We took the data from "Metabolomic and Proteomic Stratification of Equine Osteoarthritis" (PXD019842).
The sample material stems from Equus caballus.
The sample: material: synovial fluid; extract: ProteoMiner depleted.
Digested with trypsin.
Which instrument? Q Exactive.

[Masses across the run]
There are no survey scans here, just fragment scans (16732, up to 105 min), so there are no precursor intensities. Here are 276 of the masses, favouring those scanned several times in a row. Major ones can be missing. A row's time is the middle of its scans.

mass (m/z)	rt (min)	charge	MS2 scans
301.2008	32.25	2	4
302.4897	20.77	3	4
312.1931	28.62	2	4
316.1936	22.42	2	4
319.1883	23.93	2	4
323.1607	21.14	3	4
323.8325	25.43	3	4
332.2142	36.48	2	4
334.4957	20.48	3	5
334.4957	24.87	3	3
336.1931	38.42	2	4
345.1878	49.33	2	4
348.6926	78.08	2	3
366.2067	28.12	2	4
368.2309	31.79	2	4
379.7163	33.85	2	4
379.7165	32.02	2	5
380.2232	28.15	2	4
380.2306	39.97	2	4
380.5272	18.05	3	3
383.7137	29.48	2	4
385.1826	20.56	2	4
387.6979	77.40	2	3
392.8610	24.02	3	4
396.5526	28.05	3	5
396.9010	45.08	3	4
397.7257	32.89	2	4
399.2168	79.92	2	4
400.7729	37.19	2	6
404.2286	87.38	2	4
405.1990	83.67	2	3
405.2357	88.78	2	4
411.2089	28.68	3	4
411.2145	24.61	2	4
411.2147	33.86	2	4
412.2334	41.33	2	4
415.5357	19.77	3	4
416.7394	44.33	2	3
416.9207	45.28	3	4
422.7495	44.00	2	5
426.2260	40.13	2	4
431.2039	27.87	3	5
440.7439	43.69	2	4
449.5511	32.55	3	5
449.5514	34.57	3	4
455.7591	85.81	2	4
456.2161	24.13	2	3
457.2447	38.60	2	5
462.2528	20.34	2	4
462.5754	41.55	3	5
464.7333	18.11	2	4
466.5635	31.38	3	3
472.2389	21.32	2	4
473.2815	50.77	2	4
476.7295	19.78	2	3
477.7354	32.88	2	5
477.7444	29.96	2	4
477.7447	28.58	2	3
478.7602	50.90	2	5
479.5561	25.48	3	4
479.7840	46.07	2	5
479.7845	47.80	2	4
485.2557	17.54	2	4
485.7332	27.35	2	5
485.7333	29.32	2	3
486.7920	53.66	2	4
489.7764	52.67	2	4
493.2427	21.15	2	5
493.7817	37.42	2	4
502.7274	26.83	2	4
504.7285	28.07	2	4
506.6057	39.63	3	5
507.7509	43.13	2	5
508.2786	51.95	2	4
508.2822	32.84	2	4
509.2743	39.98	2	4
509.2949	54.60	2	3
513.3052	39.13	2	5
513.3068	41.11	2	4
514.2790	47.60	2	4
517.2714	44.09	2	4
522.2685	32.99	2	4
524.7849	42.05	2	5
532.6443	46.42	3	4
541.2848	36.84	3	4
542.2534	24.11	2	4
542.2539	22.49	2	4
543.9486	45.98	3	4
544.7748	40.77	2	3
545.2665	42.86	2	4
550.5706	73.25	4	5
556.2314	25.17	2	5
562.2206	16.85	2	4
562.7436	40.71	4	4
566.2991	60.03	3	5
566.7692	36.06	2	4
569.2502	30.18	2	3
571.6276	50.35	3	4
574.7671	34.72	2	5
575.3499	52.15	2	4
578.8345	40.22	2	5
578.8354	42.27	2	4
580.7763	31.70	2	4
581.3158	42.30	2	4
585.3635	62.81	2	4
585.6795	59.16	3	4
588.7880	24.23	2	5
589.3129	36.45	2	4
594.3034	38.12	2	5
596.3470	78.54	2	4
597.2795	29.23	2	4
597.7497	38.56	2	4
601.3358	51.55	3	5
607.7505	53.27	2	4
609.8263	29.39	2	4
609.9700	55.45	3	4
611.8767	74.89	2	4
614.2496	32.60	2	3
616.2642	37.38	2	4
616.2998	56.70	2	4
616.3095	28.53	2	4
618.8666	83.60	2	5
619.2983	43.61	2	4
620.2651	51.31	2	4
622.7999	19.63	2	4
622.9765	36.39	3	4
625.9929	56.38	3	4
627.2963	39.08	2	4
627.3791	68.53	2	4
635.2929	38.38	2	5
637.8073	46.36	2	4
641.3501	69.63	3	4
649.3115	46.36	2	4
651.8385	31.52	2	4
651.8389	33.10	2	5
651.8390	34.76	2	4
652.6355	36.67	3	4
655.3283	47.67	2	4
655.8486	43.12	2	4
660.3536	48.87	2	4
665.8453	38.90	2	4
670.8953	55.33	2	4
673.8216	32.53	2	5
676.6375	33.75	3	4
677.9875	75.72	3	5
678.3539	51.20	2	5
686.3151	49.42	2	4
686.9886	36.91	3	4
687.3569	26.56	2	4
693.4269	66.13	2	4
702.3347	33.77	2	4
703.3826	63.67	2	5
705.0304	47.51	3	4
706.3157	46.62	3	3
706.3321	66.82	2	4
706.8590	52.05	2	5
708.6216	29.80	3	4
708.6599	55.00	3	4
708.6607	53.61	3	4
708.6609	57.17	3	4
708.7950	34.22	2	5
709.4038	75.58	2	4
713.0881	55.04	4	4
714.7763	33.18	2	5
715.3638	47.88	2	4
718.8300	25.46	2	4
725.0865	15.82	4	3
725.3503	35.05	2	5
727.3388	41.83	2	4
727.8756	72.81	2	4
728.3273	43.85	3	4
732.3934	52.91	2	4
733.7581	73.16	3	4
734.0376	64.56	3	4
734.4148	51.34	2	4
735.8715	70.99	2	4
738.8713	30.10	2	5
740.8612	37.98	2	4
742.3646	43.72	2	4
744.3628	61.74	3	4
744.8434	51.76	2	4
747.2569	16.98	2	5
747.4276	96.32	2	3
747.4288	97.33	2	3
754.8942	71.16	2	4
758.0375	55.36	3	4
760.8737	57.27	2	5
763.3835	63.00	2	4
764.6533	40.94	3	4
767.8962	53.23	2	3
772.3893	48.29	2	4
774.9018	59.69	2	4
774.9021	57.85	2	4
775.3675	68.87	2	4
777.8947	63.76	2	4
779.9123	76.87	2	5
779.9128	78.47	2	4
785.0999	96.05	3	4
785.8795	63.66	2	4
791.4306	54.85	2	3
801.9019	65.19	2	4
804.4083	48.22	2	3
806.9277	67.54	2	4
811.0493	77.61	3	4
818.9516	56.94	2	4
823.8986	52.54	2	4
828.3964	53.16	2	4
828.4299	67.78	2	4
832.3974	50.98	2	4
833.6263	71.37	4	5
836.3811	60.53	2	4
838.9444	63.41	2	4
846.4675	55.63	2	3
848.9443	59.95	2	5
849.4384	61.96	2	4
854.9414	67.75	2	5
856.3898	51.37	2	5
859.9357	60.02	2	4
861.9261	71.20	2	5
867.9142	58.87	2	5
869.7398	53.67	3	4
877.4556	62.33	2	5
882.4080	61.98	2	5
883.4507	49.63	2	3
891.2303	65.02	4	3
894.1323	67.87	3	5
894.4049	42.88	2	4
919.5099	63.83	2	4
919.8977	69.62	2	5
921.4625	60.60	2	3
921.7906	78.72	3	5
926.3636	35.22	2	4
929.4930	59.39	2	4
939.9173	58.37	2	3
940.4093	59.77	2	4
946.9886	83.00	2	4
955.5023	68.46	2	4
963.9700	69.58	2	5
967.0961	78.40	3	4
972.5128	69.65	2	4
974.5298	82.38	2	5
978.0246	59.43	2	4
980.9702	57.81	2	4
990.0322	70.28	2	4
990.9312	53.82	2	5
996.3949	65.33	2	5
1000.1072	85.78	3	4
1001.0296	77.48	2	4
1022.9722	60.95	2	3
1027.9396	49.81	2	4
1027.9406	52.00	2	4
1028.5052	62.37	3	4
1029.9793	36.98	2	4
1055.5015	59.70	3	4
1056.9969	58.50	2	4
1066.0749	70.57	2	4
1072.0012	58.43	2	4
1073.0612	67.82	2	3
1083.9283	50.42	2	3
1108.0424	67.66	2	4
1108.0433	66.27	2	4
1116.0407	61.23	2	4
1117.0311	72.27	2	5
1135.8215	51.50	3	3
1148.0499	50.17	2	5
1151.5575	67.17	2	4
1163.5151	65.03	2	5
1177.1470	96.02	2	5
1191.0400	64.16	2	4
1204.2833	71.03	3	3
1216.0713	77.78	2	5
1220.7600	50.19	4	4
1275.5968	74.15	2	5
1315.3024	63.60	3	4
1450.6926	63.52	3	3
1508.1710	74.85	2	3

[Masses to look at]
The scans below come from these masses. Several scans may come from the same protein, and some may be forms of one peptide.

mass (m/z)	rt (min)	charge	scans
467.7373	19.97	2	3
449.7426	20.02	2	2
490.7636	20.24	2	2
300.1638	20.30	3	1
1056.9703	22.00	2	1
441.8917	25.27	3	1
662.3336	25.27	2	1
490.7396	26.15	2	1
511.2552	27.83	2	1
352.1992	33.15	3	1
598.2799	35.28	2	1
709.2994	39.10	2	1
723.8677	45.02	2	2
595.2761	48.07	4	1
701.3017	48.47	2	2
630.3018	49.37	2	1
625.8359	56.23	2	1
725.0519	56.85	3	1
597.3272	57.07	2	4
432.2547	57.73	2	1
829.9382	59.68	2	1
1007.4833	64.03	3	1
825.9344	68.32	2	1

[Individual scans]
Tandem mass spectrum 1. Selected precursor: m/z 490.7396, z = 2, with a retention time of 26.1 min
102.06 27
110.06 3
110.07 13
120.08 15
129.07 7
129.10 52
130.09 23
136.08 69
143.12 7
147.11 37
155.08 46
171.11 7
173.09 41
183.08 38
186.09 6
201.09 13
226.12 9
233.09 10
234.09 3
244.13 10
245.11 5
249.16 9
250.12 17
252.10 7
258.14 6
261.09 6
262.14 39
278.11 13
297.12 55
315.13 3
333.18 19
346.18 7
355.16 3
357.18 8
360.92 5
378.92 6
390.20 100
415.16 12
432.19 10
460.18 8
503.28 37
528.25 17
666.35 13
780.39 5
Candidate: EANYIGADK (99%)
From: Serum amyloid A protein (SAA1, P19857)
Peak annotations: 102.06 = a1 | 129.07 = GA internal | 129.10 = y1-H2O | 130.09 = y1-NH3 | 136.08 = Imm-Y | 143.12 = IG-CO internal | 147.11 = y1 | 171.11 = IG internal | 173.09 = a2 | 183.08 = b2-H2O | 186.09 = AN internal | 201.09 = b2 | 244.13 = y2-H2O | 245.11 = y2-NH3 | 250.12 = NY-CO internal | 262.14 = y2 | 278.11 = NY internal | 297.12 = b3-H2O | 315.13 = b3 | 333.18 = y3 | 357.18 = IGAD internal | 390.20 = y4 | 460.18 = b4-H2O | 503.28 = y5 | 666.35 = y6 | 780.39 = y7

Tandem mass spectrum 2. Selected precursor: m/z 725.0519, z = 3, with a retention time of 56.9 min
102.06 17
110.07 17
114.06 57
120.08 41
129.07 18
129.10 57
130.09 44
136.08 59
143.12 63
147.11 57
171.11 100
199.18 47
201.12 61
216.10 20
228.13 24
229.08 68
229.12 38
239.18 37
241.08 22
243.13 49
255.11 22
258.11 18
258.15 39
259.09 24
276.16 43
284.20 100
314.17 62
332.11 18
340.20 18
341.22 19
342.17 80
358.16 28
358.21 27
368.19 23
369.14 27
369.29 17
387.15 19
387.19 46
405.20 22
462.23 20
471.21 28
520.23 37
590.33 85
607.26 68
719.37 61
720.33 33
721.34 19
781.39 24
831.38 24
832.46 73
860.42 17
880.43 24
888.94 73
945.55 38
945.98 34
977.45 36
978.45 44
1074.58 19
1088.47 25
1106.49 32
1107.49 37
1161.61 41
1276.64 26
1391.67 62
Candidate: IGIIGGTGLDDSEILEGRTEK (99%)
From: S-methyl-5'-thioadenosine phosphorylase (LOC100065392, A0A3Q2KL85)
Peak annotations: 102.06 = Imm-E | 129.10 = y1-H2O | 130.09 = y1-NH3 | 143.12 = a2 | 147.11 = y1 | 171.11 = b2 | 216.10 = GGT internal | 228.13 = IGG internal | 258.15 = y2-H2O | 276.16 = y2 | 284.20 = b3 | 332.11 = DSE internal | 341.22 = GIIG internal | 387.19 = TGLD internal | 590.33 = y5 | 719.37 = y6 | 781.39 = y14 2+ | 832.46 = y7 | 860.42 = y16 2+ | 880.43 = y17-NH3 2+ | 888.94 = y17 2+ | 1074.58 = y9 | 1161.61 = y10 | 1276.64 = y11 | 1391.67 = y12

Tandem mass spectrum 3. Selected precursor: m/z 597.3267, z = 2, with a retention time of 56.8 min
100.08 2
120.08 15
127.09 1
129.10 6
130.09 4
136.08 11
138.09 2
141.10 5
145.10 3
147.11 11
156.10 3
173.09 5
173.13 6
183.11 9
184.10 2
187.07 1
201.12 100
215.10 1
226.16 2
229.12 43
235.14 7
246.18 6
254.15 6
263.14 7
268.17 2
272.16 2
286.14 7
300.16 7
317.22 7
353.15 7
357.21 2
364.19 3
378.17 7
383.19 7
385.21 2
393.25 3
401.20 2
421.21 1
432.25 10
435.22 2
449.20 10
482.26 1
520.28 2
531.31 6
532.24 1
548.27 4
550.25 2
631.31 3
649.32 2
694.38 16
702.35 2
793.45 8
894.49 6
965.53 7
Candidate: DLATVYVDAVK (99%)
From: Apolipoprotein A-I (APOA1, A0A9L0RR06)
Peak annotations: 129.10 = y1-H2O | 130.09 = y1-NH3 | 136.08 = Imm-Y | 145.10 = AT-CO internal | 147.11 = y1 | 173.09 = AT internal | 187.07 = DA internal | 201.12 = a2 | 215.10 = VD internal | 229.12 = b2 | 235.14 = VY-CO internal | 246.18 = y2 | 263.14 = VY internal | 272.16 = a3 | 286.14 = VDA internal | 300.16 = b3 | 317.22 = y3 | 364.19 = TVY internal | 378.17 = YVD internal | 383.19 = b4-H2O | 385.21 = VDAV internal | 401.20 = b4 | 432.25 = y4 | 435.22 = ATVY internal | 449.20 = YVDA internal | 482.26 = b5-H2O | 531.31 = y5 | 694.38 = y6 | 793.45 = y7 | 894.49 = y8 | 965.53 = y9

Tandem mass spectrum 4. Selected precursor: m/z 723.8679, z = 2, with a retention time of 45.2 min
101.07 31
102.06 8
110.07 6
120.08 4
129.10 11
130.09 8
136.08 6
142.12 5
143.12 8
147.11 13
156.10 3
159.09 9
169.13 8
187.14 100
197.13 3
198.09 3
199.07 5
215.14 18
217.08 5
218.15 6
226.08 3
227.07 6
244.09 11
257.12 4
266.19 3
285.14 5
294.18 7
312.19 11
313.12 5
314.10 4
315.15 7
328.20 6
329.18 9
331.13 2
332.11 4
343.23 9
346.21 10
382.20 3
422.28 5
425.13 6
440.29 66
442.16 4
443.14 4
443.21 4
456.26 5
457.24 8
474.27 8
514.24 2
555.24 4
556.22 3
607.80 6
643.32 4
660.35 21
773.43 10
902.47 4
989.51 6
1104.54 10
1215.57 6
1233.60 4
Candidate: TIQDSEIWQQAK (99%)
From: BPI fold containing family A member 2 (BPIFA2, F7DU87)
Peak annotations: 101.07 = Imm-Q | 102.06 = Imm-E | 129.10 = y1-H2O | 130.09 = y1-NH3 | 147.11 = y1 | 159.09 = Imm-W | 187.14 = a2 | 197.13 = b2-H2O | 199.07 = SE-H2O internal | 215.14 = b2 | 217.08 = SE internal | 218.15 = y2 | 244.09 = QD internal | 257.12 = QQ internal | 313.12 = QDS-H2O internal | 314.10 = DSE-H2O internal | 315.15 = WQ internal | 328.20 = y3-H2O | 329.18 = y3-NH3 | 331.13 = QDS internal | 332.11 = DSE internal | 346.21 = y3 | 443.21 = WQQ internal | 456.26 = y4-H2O | 457.24 = y4-NH3 | 474.27 = y4 | 514.24 = WQQA internal | 607.80 = y10-H2O 2+ | 643.32 = y5-NH3 | 660.35 = y5 | 773.43 = y6 | 902.47 = y7 | 989.51 = y8 | 1104.54 = y9 | 1215.57 = y10-NH3

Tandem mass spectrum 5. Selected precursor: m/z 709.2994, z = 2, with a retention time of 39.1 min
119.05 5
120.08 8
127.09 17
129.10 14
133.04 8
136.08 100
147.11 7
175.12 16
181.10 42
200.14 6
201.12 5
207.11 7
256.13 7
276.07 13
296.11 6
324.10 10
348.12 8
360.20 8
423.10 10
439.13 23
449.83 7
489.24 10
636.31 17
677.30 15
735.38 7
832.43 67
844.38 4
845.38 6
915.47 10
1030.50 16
Candidate: YC(cam)DM(ox)PVFENAR (99%)
From: Complement factor H (CFH, F7E3H8)
Peak annotations: 120.08 = Imm-F | 133.04 = Imm-C(cam) | 136.08 = Imm-Y | 175.12 = y1 | 276.07 = C(cam)D internal | 296.11 = a2 | 324.10 = b2 | 360.20 = y3 | 423.10 = C(cam)DM(ox) internal | 439.13 = b3 | 489.24 = y4 | 636.31 = y5 | 677.30 = parent-CH4SO 2+ | 735.38 = y6 | 832.43 = y7 | 915.47 = y8-CH4SO | 1030.50 = y9-CH4SO

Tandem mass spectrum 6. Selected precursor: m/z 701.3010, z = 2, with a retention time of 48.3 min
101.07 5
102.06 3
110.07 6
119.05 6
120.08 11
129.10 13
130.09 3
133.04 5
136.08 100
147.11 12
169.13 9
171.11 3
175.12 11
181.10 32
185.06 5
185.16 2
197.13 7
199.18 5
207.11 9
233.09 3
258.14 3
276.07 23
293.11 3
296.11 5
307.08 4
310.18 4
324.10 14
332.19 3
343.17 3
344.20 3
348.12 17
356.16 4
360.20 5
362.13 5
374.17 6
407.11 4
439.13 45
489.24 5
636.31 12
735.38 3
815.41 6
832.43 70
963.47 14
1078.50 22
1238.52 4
Against scan 5, the neutral mass is about 16.00 Da lighter. The peaks in common include scan 5's b2, b3, y1, y3, y4, y5, y6 and y7.
Candidate: YC(cam)DMPVFENAR (99%)
From: Complement factor H (CFH, F7E3H8)
Peak annotations: 102.06 = Imm-E | 120.08 = Imm-F | 133.04 = Imm-C(cam) | 136.08 = Imm-Y | 169.13 = PV-CO internal | 175.12 = y1 | 197.13 = PV internal | 276.07 = C(cam)D internal | 296.11 = a2 | 324.10 = b2 | 343.17 = y3-NH3 | 344.20 = PVF internal | 360.20 = y3 | 407.11 = C(cam)DM internal | 439.13 = b3 | 489.24 = y4 | 636.31 = y5 | 735.38 = y6 | 815.41 = y7-NH3 | 832.43 = y7 | 963.47 = y8 | 1078.50 = y9 | 1238.52 = y10

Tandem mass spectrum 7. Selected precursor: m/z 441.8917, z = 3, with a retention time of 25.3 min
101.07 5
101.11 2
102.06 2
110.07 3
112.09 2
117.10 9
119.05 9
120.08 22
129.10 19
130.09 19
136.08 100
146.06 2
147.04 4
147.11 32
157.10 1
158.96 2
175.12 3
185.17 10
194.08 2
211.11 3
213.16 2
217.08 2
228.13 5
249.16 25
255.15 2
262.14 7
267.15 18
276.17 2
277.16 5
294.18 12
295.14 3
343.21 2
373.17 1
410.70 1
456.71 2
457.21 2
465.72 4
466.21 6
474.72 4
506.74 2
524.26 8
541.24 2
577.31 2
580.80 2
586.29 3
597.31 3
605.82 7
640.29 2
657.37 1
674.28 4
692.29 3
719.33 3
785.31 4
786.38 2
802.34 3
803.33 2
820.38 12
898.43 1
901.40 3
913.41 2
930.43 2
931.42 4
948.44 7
Candidate: YLVQTGRDEDK (99%)
From: Cytoplasmic aconitate hydratase (ACO1, A0A9L0STE1)
Peak annotations: 101.07 = Imm-Q | 101.11 = Imm-K | 102.06 = Imm-E | 112.09 = Imm-R-NH3 | 129.10 = y1-H2O | 130.09 = y1-NH3 | 136.08 = Imm-Y | 147.11 = y1 | 185.17 = LV-CO internal | 213.16 = LV internal | 228.13 = VQ internal | 249.16 = a2 | 262.14 = y2 | 277.16 = b2 | 373.17 = y3-H2O | 410.70 = y7 2+ | 465.72 = y8-H2O 2+ | 466.21 = y8-NH3 2+ | 474.72 = y8 2+ | 524.26 = y9 2+ | 580.80 = y10 2+ | 719.33 = y6 | 820.38 = y7 | 930.43 = y8-H2O | 931.42 = y8-NH3 | 948.44 = y8

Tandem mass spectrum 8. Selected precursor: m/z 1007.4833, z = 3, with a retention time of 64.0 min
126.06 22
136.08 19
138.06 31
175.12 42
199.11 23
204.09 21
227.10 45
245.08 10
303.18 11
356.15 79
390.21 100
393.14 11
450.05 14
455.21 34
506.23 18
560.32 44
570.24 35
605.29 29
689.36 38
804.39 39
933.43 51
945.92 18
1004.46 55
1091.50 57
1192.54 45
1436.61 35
Candidate: VLDNYLTTPLPEEVDETSAEDEGISQR (99%)
From: Chloride intracellular channel protein 1 (CLIC1, F6ZHQ5)
Peak annotations: 136.08 = Imm-Y | 175.12 = y1 | 199.11 = TP internal | 227.10 = PE internal | 245.08 = DE internal | 303.18 = y2 | 356.15 = PEE internal | 390.21 = y3 | 393.14 = DNY internal | 455.21 = PEEV internal | 506.23 = LDNY internal | 560.32 = y5 | 570.24 = PEEVD internal | 605.29 = b5 | 689.36 = y6 | 804.39 = y7 | 933.43 = y8 | 945.92 = y17 2+ | 1004.46 = y9 | 1091.50 = y10 | 1192.54 = y11 | 1436.61 = y13

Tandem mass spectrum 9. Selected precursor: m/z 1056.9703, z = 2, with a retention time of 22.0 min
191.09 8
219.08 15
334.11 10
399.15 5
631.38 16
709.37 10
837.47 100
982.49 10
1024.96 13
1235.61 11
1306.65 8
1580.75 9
Candidate: M(ox)ADEAGSEAGPEDPRGAHATK (90%)
From: Fibrinogen alpha chain (FGA, A0A3Q2HTG2)
Peak annotations: 191.09 = a2 | 219.08 = b2 | 334.11 = b3 | 399.15 = b4-CH4SO | 837.47 = y8 | 1024.96 = parent-CH4SO 2+ | 1235.61 = y12 | 1306.65 = y13

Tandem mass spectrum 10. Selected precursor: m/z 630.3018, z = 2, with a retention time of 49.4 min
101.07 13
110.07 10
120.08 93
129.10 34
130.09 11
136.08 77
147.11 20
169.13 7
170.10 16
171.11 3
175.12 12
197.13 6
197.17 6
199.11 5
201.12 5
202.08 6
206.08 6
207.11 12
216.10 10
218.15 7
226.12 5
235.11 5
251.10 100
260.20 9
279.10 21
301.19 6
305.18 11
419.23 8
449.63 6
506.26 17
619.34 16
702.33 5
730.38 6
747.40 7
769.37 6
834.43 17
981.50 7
Candidate: DYFSQLSNSAK (99%)
From: Apolipoprotein A-IV (APOA4, A0A5F5PEE6)
Peak annotations: 101.07 = Imm-Q | 120.08 = Imm-F | 129.10 = y1-H2O | 130.09 = y1-NH3 | 136.08 = Imm-Y | 147.11 = y1 | 201.12 = y2-NH3 | 202.08 = SN internal | 207.11 = FS-CO internal | 216.10 = SQ internal | 218.15 = y2 | 235.11 = FS internal | 251.10 = a2 | 279.10 = b2 | 305.18 = y3 | 419.23 = y4 | 506.26 = y5 | 619.34 = y6 | 730.38 = y7-NH3 | 747.40 = y7 | 834.43 = y8 | 981.50 = y9

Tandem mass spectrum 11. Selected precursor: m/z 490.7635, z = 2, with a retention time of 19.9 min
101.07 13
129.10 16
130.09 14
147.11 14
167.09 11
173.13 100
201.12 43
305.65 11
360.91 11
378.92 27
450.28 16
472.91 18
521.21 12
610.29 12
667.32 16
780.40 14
Candidate: TVIGPDGH(cam)K (65%); TVIGPD(cam)GHK (10%); anything else (25%)
From: Fibrinogen alpha chain (FGA, A0A3Q2HTG2), if the peptide is right
Peak annotations, assuming the first: 129.10 = y1-H2O | 130.09 = y1-NH3 | 147.11 = y1 | 173.13 = a2 | 201.12 = b2 | 305.65 = y5 2+ | 610.29 = y5 | 667.32 = y6 | 780.40 = y7

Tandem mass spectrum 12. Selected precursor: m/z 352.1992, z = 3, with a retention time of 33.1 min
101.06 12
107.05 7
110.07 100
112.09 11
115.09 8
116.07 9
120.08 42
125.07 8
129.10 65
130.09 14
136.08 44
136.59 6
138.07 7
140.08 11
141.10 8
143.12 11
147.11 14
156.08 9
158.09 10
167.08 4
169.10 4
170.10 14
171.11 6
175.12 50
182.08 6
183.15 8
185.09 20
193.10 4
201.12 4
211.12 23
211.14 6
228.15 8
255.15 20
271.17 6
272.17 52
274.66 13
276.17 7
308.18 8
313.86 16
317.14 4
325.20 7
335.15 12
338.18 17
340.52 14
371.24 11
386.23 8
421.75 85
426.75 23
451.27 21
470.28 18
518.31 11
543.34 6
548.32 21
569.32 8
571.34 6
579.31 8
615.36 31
Candidate: DPARPFVPR (99%)
From: Alpha-1,4 glucan phosphorylase (PYGB, F6ZD04)
Peak annotations: 112.09 = Imm-R-NH3 | 120.08 = Imm-F | 136.59 = y2 2+ | 158.09 = y1-NH3 | 175.12 = y1 | 185.09 = a2 | 255.15 = y2-NH3 | 272.17 = y2 | 308.18 = y5 2+ | 313.86 = y8 3+ | 325.20 = PAR internal | 371.24 = y3 | 386.23 = y6 2+ | 421.75 = y7 2+ | 470.28 = y8 2+ | 518.31 = y4 | 569.32 = PARPF internal | 615.36 = y5

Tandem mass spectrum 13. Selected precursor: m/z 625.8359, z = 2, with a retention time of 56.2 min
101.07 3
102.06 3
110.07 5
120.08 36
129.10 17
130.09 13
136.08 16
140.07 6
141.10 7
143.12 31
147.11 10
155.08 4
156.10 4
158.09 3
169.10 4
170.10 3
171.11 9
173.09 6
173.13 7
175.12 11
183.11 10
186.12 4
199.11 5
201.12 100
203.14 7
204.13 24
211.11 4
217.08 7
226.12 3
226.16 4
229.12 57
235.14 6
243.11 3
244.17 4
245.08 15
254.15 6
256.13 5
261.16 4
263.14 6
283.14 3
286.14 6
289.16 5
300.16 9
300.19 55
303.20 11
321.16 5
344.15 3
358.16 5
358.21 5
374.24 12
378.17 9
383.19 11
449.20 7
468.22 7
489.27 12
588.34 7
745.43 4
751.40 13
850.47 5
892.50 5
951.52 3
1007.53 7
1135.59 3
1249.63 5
Candidate: unknown

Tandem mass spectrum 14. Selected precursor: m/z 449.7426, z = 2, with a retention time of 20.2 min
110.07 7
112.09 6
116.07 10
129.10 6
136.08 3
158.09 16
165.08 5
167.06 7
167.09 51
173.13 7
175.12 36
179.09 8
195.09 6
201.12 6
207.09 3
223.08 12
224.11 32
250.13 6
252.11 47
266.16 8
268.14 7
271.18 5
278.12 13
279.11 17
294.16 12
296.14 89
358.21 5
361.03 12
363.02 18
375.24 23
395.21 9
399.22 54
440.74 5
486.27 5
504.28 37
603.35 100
Candidate: TH(cam)VESLR (75%); (cam)-THVESLR (15%)
From: Apolipoprotein A-I (APOA1, A0A9L0RR06)
Peak annotations, assuming the first: 110.07 = Imm-H | 112.09 = Imm-R-NH3 | 158.09 = y1-NH3 | 173.13 = SL-CO internal | 175.12 = y1 | 201.12 = SL internal | 266.16 = H(cam)V-CO internal | 268.14 = a2 | 271.18 = y2-NH3 | 278.12 = b2-H2O | 294.16 = H(cam)V internal | 296.14 = b2 | 358.21 = y3-NH3 | 375.24 = y3 | 395.21 = b3 | 399.22 = y6 2+ | 440.74 = parent-H2O 2+ | 486.27 = y4-H2O | 504.28 = y4 | 603.35 = y5

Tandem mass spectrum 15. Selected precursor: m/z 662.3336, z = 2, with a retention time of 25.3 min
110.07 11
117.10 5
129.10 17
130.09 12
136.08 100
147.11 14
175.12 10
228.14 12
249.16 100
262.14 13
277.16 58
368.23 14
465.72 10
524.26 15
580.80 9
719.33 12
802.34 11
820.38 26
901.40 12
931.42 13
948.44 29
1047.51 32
Same neutral mass as scan 7, in a different charge state and at about the same time. Recurring here: that scan's b2, y1, y2, y6, y7, y8, y9 2+ and y10 2+.
Candidate: YLVQTGRDEDK (99%)
From: Cytoplasmic aconitate hydratase (ACO1, A0A9L0STE1)
Peak annotations: 129.10 = y1-H2O | 130.09 = y1-NH3 | 136.08 = Imm-Y | 147.11 = y1 | 228.14 = VQ internal | 249.16 = a2 | 262.14 = y2 | 277.16 = b2 | 465.72 = y8-H2O 2+ | 524.26 = y9 2+ | 580.80 = y10 2+ | 719.33 = y6 | 820.38 = y7 | 931.42 = y8-NH3 | 948.44 = y8 | 1047.51 = y9

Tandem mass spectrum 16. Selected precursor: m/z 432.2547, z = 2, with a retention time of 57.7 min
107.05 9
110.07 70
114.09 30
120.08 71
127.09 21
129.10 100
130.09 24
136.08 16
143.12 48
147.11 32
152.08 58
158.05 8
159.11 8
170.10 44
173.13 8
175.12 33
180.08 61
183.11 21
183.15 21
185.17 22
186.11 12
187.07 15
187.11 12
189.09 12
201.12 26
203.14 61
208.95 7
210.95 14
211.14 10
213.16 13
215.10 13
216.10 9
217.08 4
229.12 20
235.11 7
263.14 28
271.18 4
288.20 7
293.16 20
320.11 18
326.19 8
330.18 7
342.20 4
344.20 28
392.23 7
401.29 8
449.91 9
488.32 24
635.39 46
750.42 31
Candidate: LDFSLIR (99%)
From: Bifunctional purine biosynthesis protein ATIC (ATIC, F7C555)
Peak annotations: 120.08 = Imm-F | 175.12 = y1 | 201.12 = a2 | 229.12 = b2 | 271.18 = y2-NH3 | 288.20 = y2 | 401.29 = y3 | 488.32 = y4 | 635.39 = y5 | 750.42 = y6

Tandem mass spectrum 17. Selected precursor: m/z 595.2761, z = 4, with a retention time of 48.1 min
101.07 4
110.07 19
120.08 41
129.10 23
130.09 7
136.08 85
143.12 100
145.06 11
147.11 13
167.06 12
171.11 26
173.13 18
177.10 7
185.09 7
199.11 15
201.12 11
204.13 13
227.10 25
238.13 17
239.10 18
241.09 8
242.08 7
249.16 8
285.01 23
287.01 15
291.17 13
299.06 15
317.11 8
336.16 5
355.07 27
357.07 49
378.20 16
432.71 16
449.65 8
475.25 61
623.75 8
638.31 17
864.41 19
Candidate: GLGSDGFTDSHHFGVPEYPSSGK (90%)
From: Fibrinogen alpha chain (FGA, A0A3Q2HTG2)
Peak annotations: 110.07 = Imm-H | 120.08 = Imm-F | 129.10 = y1-H2O | 130.09 = y1-NH3 | 136.08 = Imm-Y | 143.12 = a2 | 145.06 = GS internal | 147.11 = y1 | 171.11 = b2 | 185.09 = PS internal | 199.11 = PE-CO internal | 204.13 = y2 | 227.10 = PE internal | 238.13 = y5 2+ | 291.17 = y3 | 317.11 = GSDG internal | 378.20 = y4 | 432.71 = y8 2+ | 475.25 = y5 | 638.31 = y6 | 864.41 = y8

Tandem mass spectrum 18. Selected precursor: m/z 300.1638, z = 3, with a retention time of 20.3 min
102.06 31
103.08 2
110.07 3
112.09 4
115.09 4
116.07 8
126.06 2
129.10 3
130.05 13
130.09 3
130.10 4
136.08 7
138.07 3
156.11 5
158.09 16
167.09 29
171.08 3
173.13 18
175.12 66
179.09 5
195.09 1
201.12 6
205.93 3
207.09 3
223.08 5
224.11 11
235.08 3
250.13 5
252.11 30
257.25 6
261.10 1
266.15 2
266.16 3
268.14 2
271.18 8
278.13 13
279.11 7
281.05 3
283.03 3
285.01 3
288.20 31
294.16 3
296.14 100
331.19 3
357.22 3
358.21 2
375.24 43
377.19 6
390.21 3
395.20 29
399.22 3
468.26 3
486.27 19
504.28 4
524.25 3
Candidate: HEKESLR (98%)
From: Formin 1 (FMN1, A0A5F5PP37)
Peak annotations: 102.06 = Imm-E | 110.07 = Imm-H | 112.09 = Imm-R-NH3 | 158.09 = y1-NH3 | 175.12 = y1 | 271.18 = y2-NH3 | 288.20 = y2 | 294.16 = parent-H2O 3+ | 357.22 = y3-H2O | 358.21 = y3-NH3 | 375.24 = y3 | 377.19 = b3-H2O | 395.20 = b3 | 486.27 = y4-H2O | 504.28 = y4 | 524.25 = b4

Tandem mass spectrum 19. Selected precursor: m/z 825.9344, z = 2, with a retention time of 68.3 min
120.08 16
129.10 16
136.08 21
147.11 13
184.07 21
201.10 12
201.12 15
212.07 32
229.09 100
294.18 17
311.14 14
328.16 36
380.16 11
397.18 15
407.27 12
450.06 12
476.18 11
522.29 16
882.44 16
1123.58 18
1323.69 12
Candidate: NNVSLLQSC(cam)IDLFK (99%)
From: Sorting nexin (SNX5, A0A9L0TA91)
Peak annotations: 120.08 = Imm-F | 129.10 = y1-H2O | 147.11 = y1 | 201.10 = a2 | 201.12 = SL internal | 212.07 = b2-NH3 | 229.09 = b2 | 294.18 = y2 | 311.14 = b3-NH3 | 328.16 = b3 | 397.18 = b4-H2O | 407.27 = y3 | 476.18 = SC(cam)ID internal | 522.29 = y4 | 882.44 = y7 | 1123.58 = y9 | 1323.69 = y11

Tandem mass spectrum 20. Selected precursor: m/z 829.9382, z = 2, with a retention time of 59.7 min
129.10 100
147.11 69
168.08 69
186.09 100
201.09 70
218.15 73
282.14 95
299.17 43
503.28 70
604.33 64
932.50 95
Candidate: QGLEAEVSQLTGEVAK (90%)
From: Protein diaphanous homolog 1 (DIAPH1, F6Y6I7)
Peak annotations: 129.10 = y1-H2O | 147.11 = y1 | 168.08 = b2-H2O | 186.09 = b2 | 201.09 = EA internal | 218.15 = y2 | 282.14 = b3-NH3 | 299.17 = b3 | 503.28 = y5 | 604.33 = y6 | 932.50 = y9

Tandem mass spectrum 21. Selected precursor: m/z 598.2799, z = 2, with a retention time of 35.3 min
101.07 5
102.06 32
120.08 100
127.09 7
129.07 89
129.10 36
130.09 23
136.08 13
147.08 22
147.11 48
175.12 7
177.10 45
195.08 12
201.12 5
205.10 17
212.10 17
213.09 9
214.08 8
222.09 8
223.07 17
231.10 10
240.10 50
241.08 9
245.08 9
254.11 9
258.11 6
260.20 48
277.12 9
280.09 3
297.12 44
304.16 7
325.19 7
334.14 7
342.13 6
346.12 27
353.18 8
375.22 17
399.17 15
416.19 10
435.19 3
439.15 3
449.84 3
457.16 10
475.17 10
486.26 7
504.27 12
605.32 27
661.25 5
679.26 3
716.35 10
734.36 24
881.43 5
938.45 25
Candidate: EQGFETEDIK (99%)
From: Adenosine kinase (A0A9R1SKR4)
Peak annotations: 101.07 = Imm-Q | 102.06 = a1 | 120.08 = Imm-F | 129.10 = y1-H2O | 130.09 = y1-NH3 | 147.11 = y1 | 177.10 = GF-CO internal | 205.10 = GF internal | 213.09 = ET-H2O internal | 231.10 = ET internal | 240.10 = b2-H2O | 241.08 = b2-NH3 | 245.08 = ED internal | 258.11 = b2 | 260.20 = y2 | 277.12 = FE internal | 297.12 = b3-H2O | 334.14 = GFE internal | 346.12 = TED internal | 375.22 = y3 | 435.19 = GFET internal | 475.17 = ETED internal | 486.26 = y4-H2O | 504.27 = y4 | 605.32 = y5 | 716.35 = y6-H2O | 734.36 = y6 | 881.43 = y7 | 938.45 = y8

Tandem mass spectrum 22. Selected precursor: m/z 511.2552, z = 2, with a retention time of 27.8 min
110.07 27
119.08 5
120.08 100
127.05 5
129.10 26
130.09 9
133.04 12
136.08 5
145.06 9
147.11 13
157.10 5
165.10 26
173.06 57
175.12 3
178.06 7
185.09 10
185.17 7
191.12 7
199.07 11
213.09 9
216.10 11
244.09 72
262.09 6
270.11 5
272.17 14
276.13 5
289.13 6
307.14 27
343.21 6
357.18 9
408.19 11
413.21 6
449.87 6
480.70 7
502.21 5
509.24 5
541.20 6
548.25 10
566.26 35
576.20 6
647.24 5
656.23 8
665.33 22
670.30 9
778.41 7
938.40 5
Candidate: DGALVGTTC(cam)K (99%)
From: Coronin (CORO7, F7ALQ9)
Peak annotations: 129.10 = y1-H2O | 130.09 = y1-NH3 | 133.04 = Imm-C(cam) | 145.06 = a2 | 147.11 = y1 | 157.10 = VG internal | 173.06 = b2 | 216.10 = a3 | 244.09 = b3 | 262.09 = TC(cam) internal | 289.13 = y2-H2O | 307.14 = y2 | 357.18 = b4 | 408.19 = y3 | 509.24 = y4 | 548.25 = y5-H2O | 566.26 = y5 | 665.33 = y6 | 778.41 = y7

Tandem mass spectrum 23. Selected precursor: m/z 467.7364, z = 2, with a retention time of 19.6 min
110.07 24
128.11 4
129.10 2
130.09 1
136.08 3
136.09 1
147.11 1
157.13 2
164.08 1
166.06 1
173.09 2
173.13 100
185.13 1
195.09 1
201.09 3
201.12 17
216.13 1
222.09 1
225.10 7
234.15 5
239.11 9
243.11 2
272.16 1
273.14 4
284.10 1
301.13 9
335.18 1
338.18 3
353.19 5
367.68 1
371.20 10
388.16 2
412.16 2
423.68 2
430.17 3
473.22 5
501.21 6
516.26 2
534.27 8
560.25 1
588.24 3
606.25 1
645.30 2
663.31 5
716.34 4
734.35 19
Candidate: SLAEYHSK (99%)
From: Apolipoprotein A-I (APOA1, A0A9L0RR06)
Peak annotations: 110.07 = Imm-H | 129.10 = y1-H2O | 130.09 = y1-NH3 | 136.08 = Imm-Y | 147.11 = y1 | 157.13 = LA-CO internal | 173.09 = AE-CO internal | 173.13 = a2 | 185.13 = LA internal | 201.09 = AE internal | 201.12 = b2 | 216.13 = y2-H2O | 225.10 = HS internal | 234.15 = y2 | 272.16 = b3 | 273.14 = YH-CO internal | 301.13 = YH internal | 353.19 = y3-H2O | 367.68 = y6 2+ | 371.20 = y3 | 388.16 = YHS internal | 412.16 = EYH-H2O internal | 430.17 = EYH internal | 501.21 = AEYH internal | 516.26 = y4-H2O | 534.27 = y4 | 645.30 = y5-H2O | 663.31 = y5 | 716.34 = y6-H2O | 734.35 = y6

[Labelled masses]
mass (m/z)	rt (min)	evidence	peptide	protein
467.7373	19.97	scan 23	SLAEYHSK	APOA1
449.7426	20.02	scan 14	TH(cam)VESLR (site uncertain)	APOA1
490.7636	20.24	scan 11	TVIGPDGH(cam)K (uncertain)	FGA, if the peptide is right
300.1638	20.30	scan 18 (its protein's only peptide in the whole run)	HEKESLR	FMN1 (rests on one peptide)
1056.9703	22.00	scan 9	M(ox)ADEAGSEAGPEDPRGAHATK	FGA
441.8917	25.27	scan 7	YLVQTGRDEDK	ACO1
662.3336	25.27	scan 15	YLVQTGRDEDK	ACO1
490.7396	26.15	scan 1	EANYIGADK	SAA1
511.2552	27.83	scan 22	DGALVGTTC(cam)K	CORO7
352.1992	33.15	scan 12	DPARPFVPR	PYGB
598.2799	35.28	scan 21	EQGFETEDIK	Adenosine kinase (A0A9R1SKR4)
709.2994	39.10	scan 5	YC(cam)DM(ox)PVFENAR	CFH
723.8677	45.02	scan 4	TIQDSEIWQQAK	BPIFA2
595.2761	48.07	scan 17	GLGSDGFTDSHHFGVPEYPSSGK	FGA
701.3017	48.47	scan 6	YC(cam)DMPVFENAR	CFH
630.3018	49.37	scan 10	DYFSQLSNSAK	APOA4
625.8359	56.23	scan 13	no label	-
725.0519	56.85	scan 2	IGIIGGTGLDDSEILEGRTEK	S-methyl-5'-thioadenosine phosphorylase (A0A3Q2KL85)
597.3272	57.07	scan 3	DLATVYVDAVK	APOA1
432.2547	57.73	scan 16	LDFSLIR	ATIC
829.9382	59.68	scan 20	QGLEAEVSQLTGEVAK	DIAPH1
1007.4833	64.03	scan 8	VLDNYLTTPLPEEVDETSAEDEGISQR	CLIC1
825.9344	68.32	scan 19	NNVSLLQSC(cam)IDLFK	SNX5

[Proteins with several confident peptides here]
- Scans 3, 14 and 23: 3 peptides of Apolipoprotein A-I (APOA1, A0A9L0RR06). These scans cover residues 36-46, 162-168 and 196-203 of its 251 residues.
- Scans 9 and 17: 2 peptides of Fibrinogen alpha chain (FGA, A0A3Q2HTG2). These scans cover residues 640-662 and 689-709 of its 733 residues. Scan 11 may belong here too.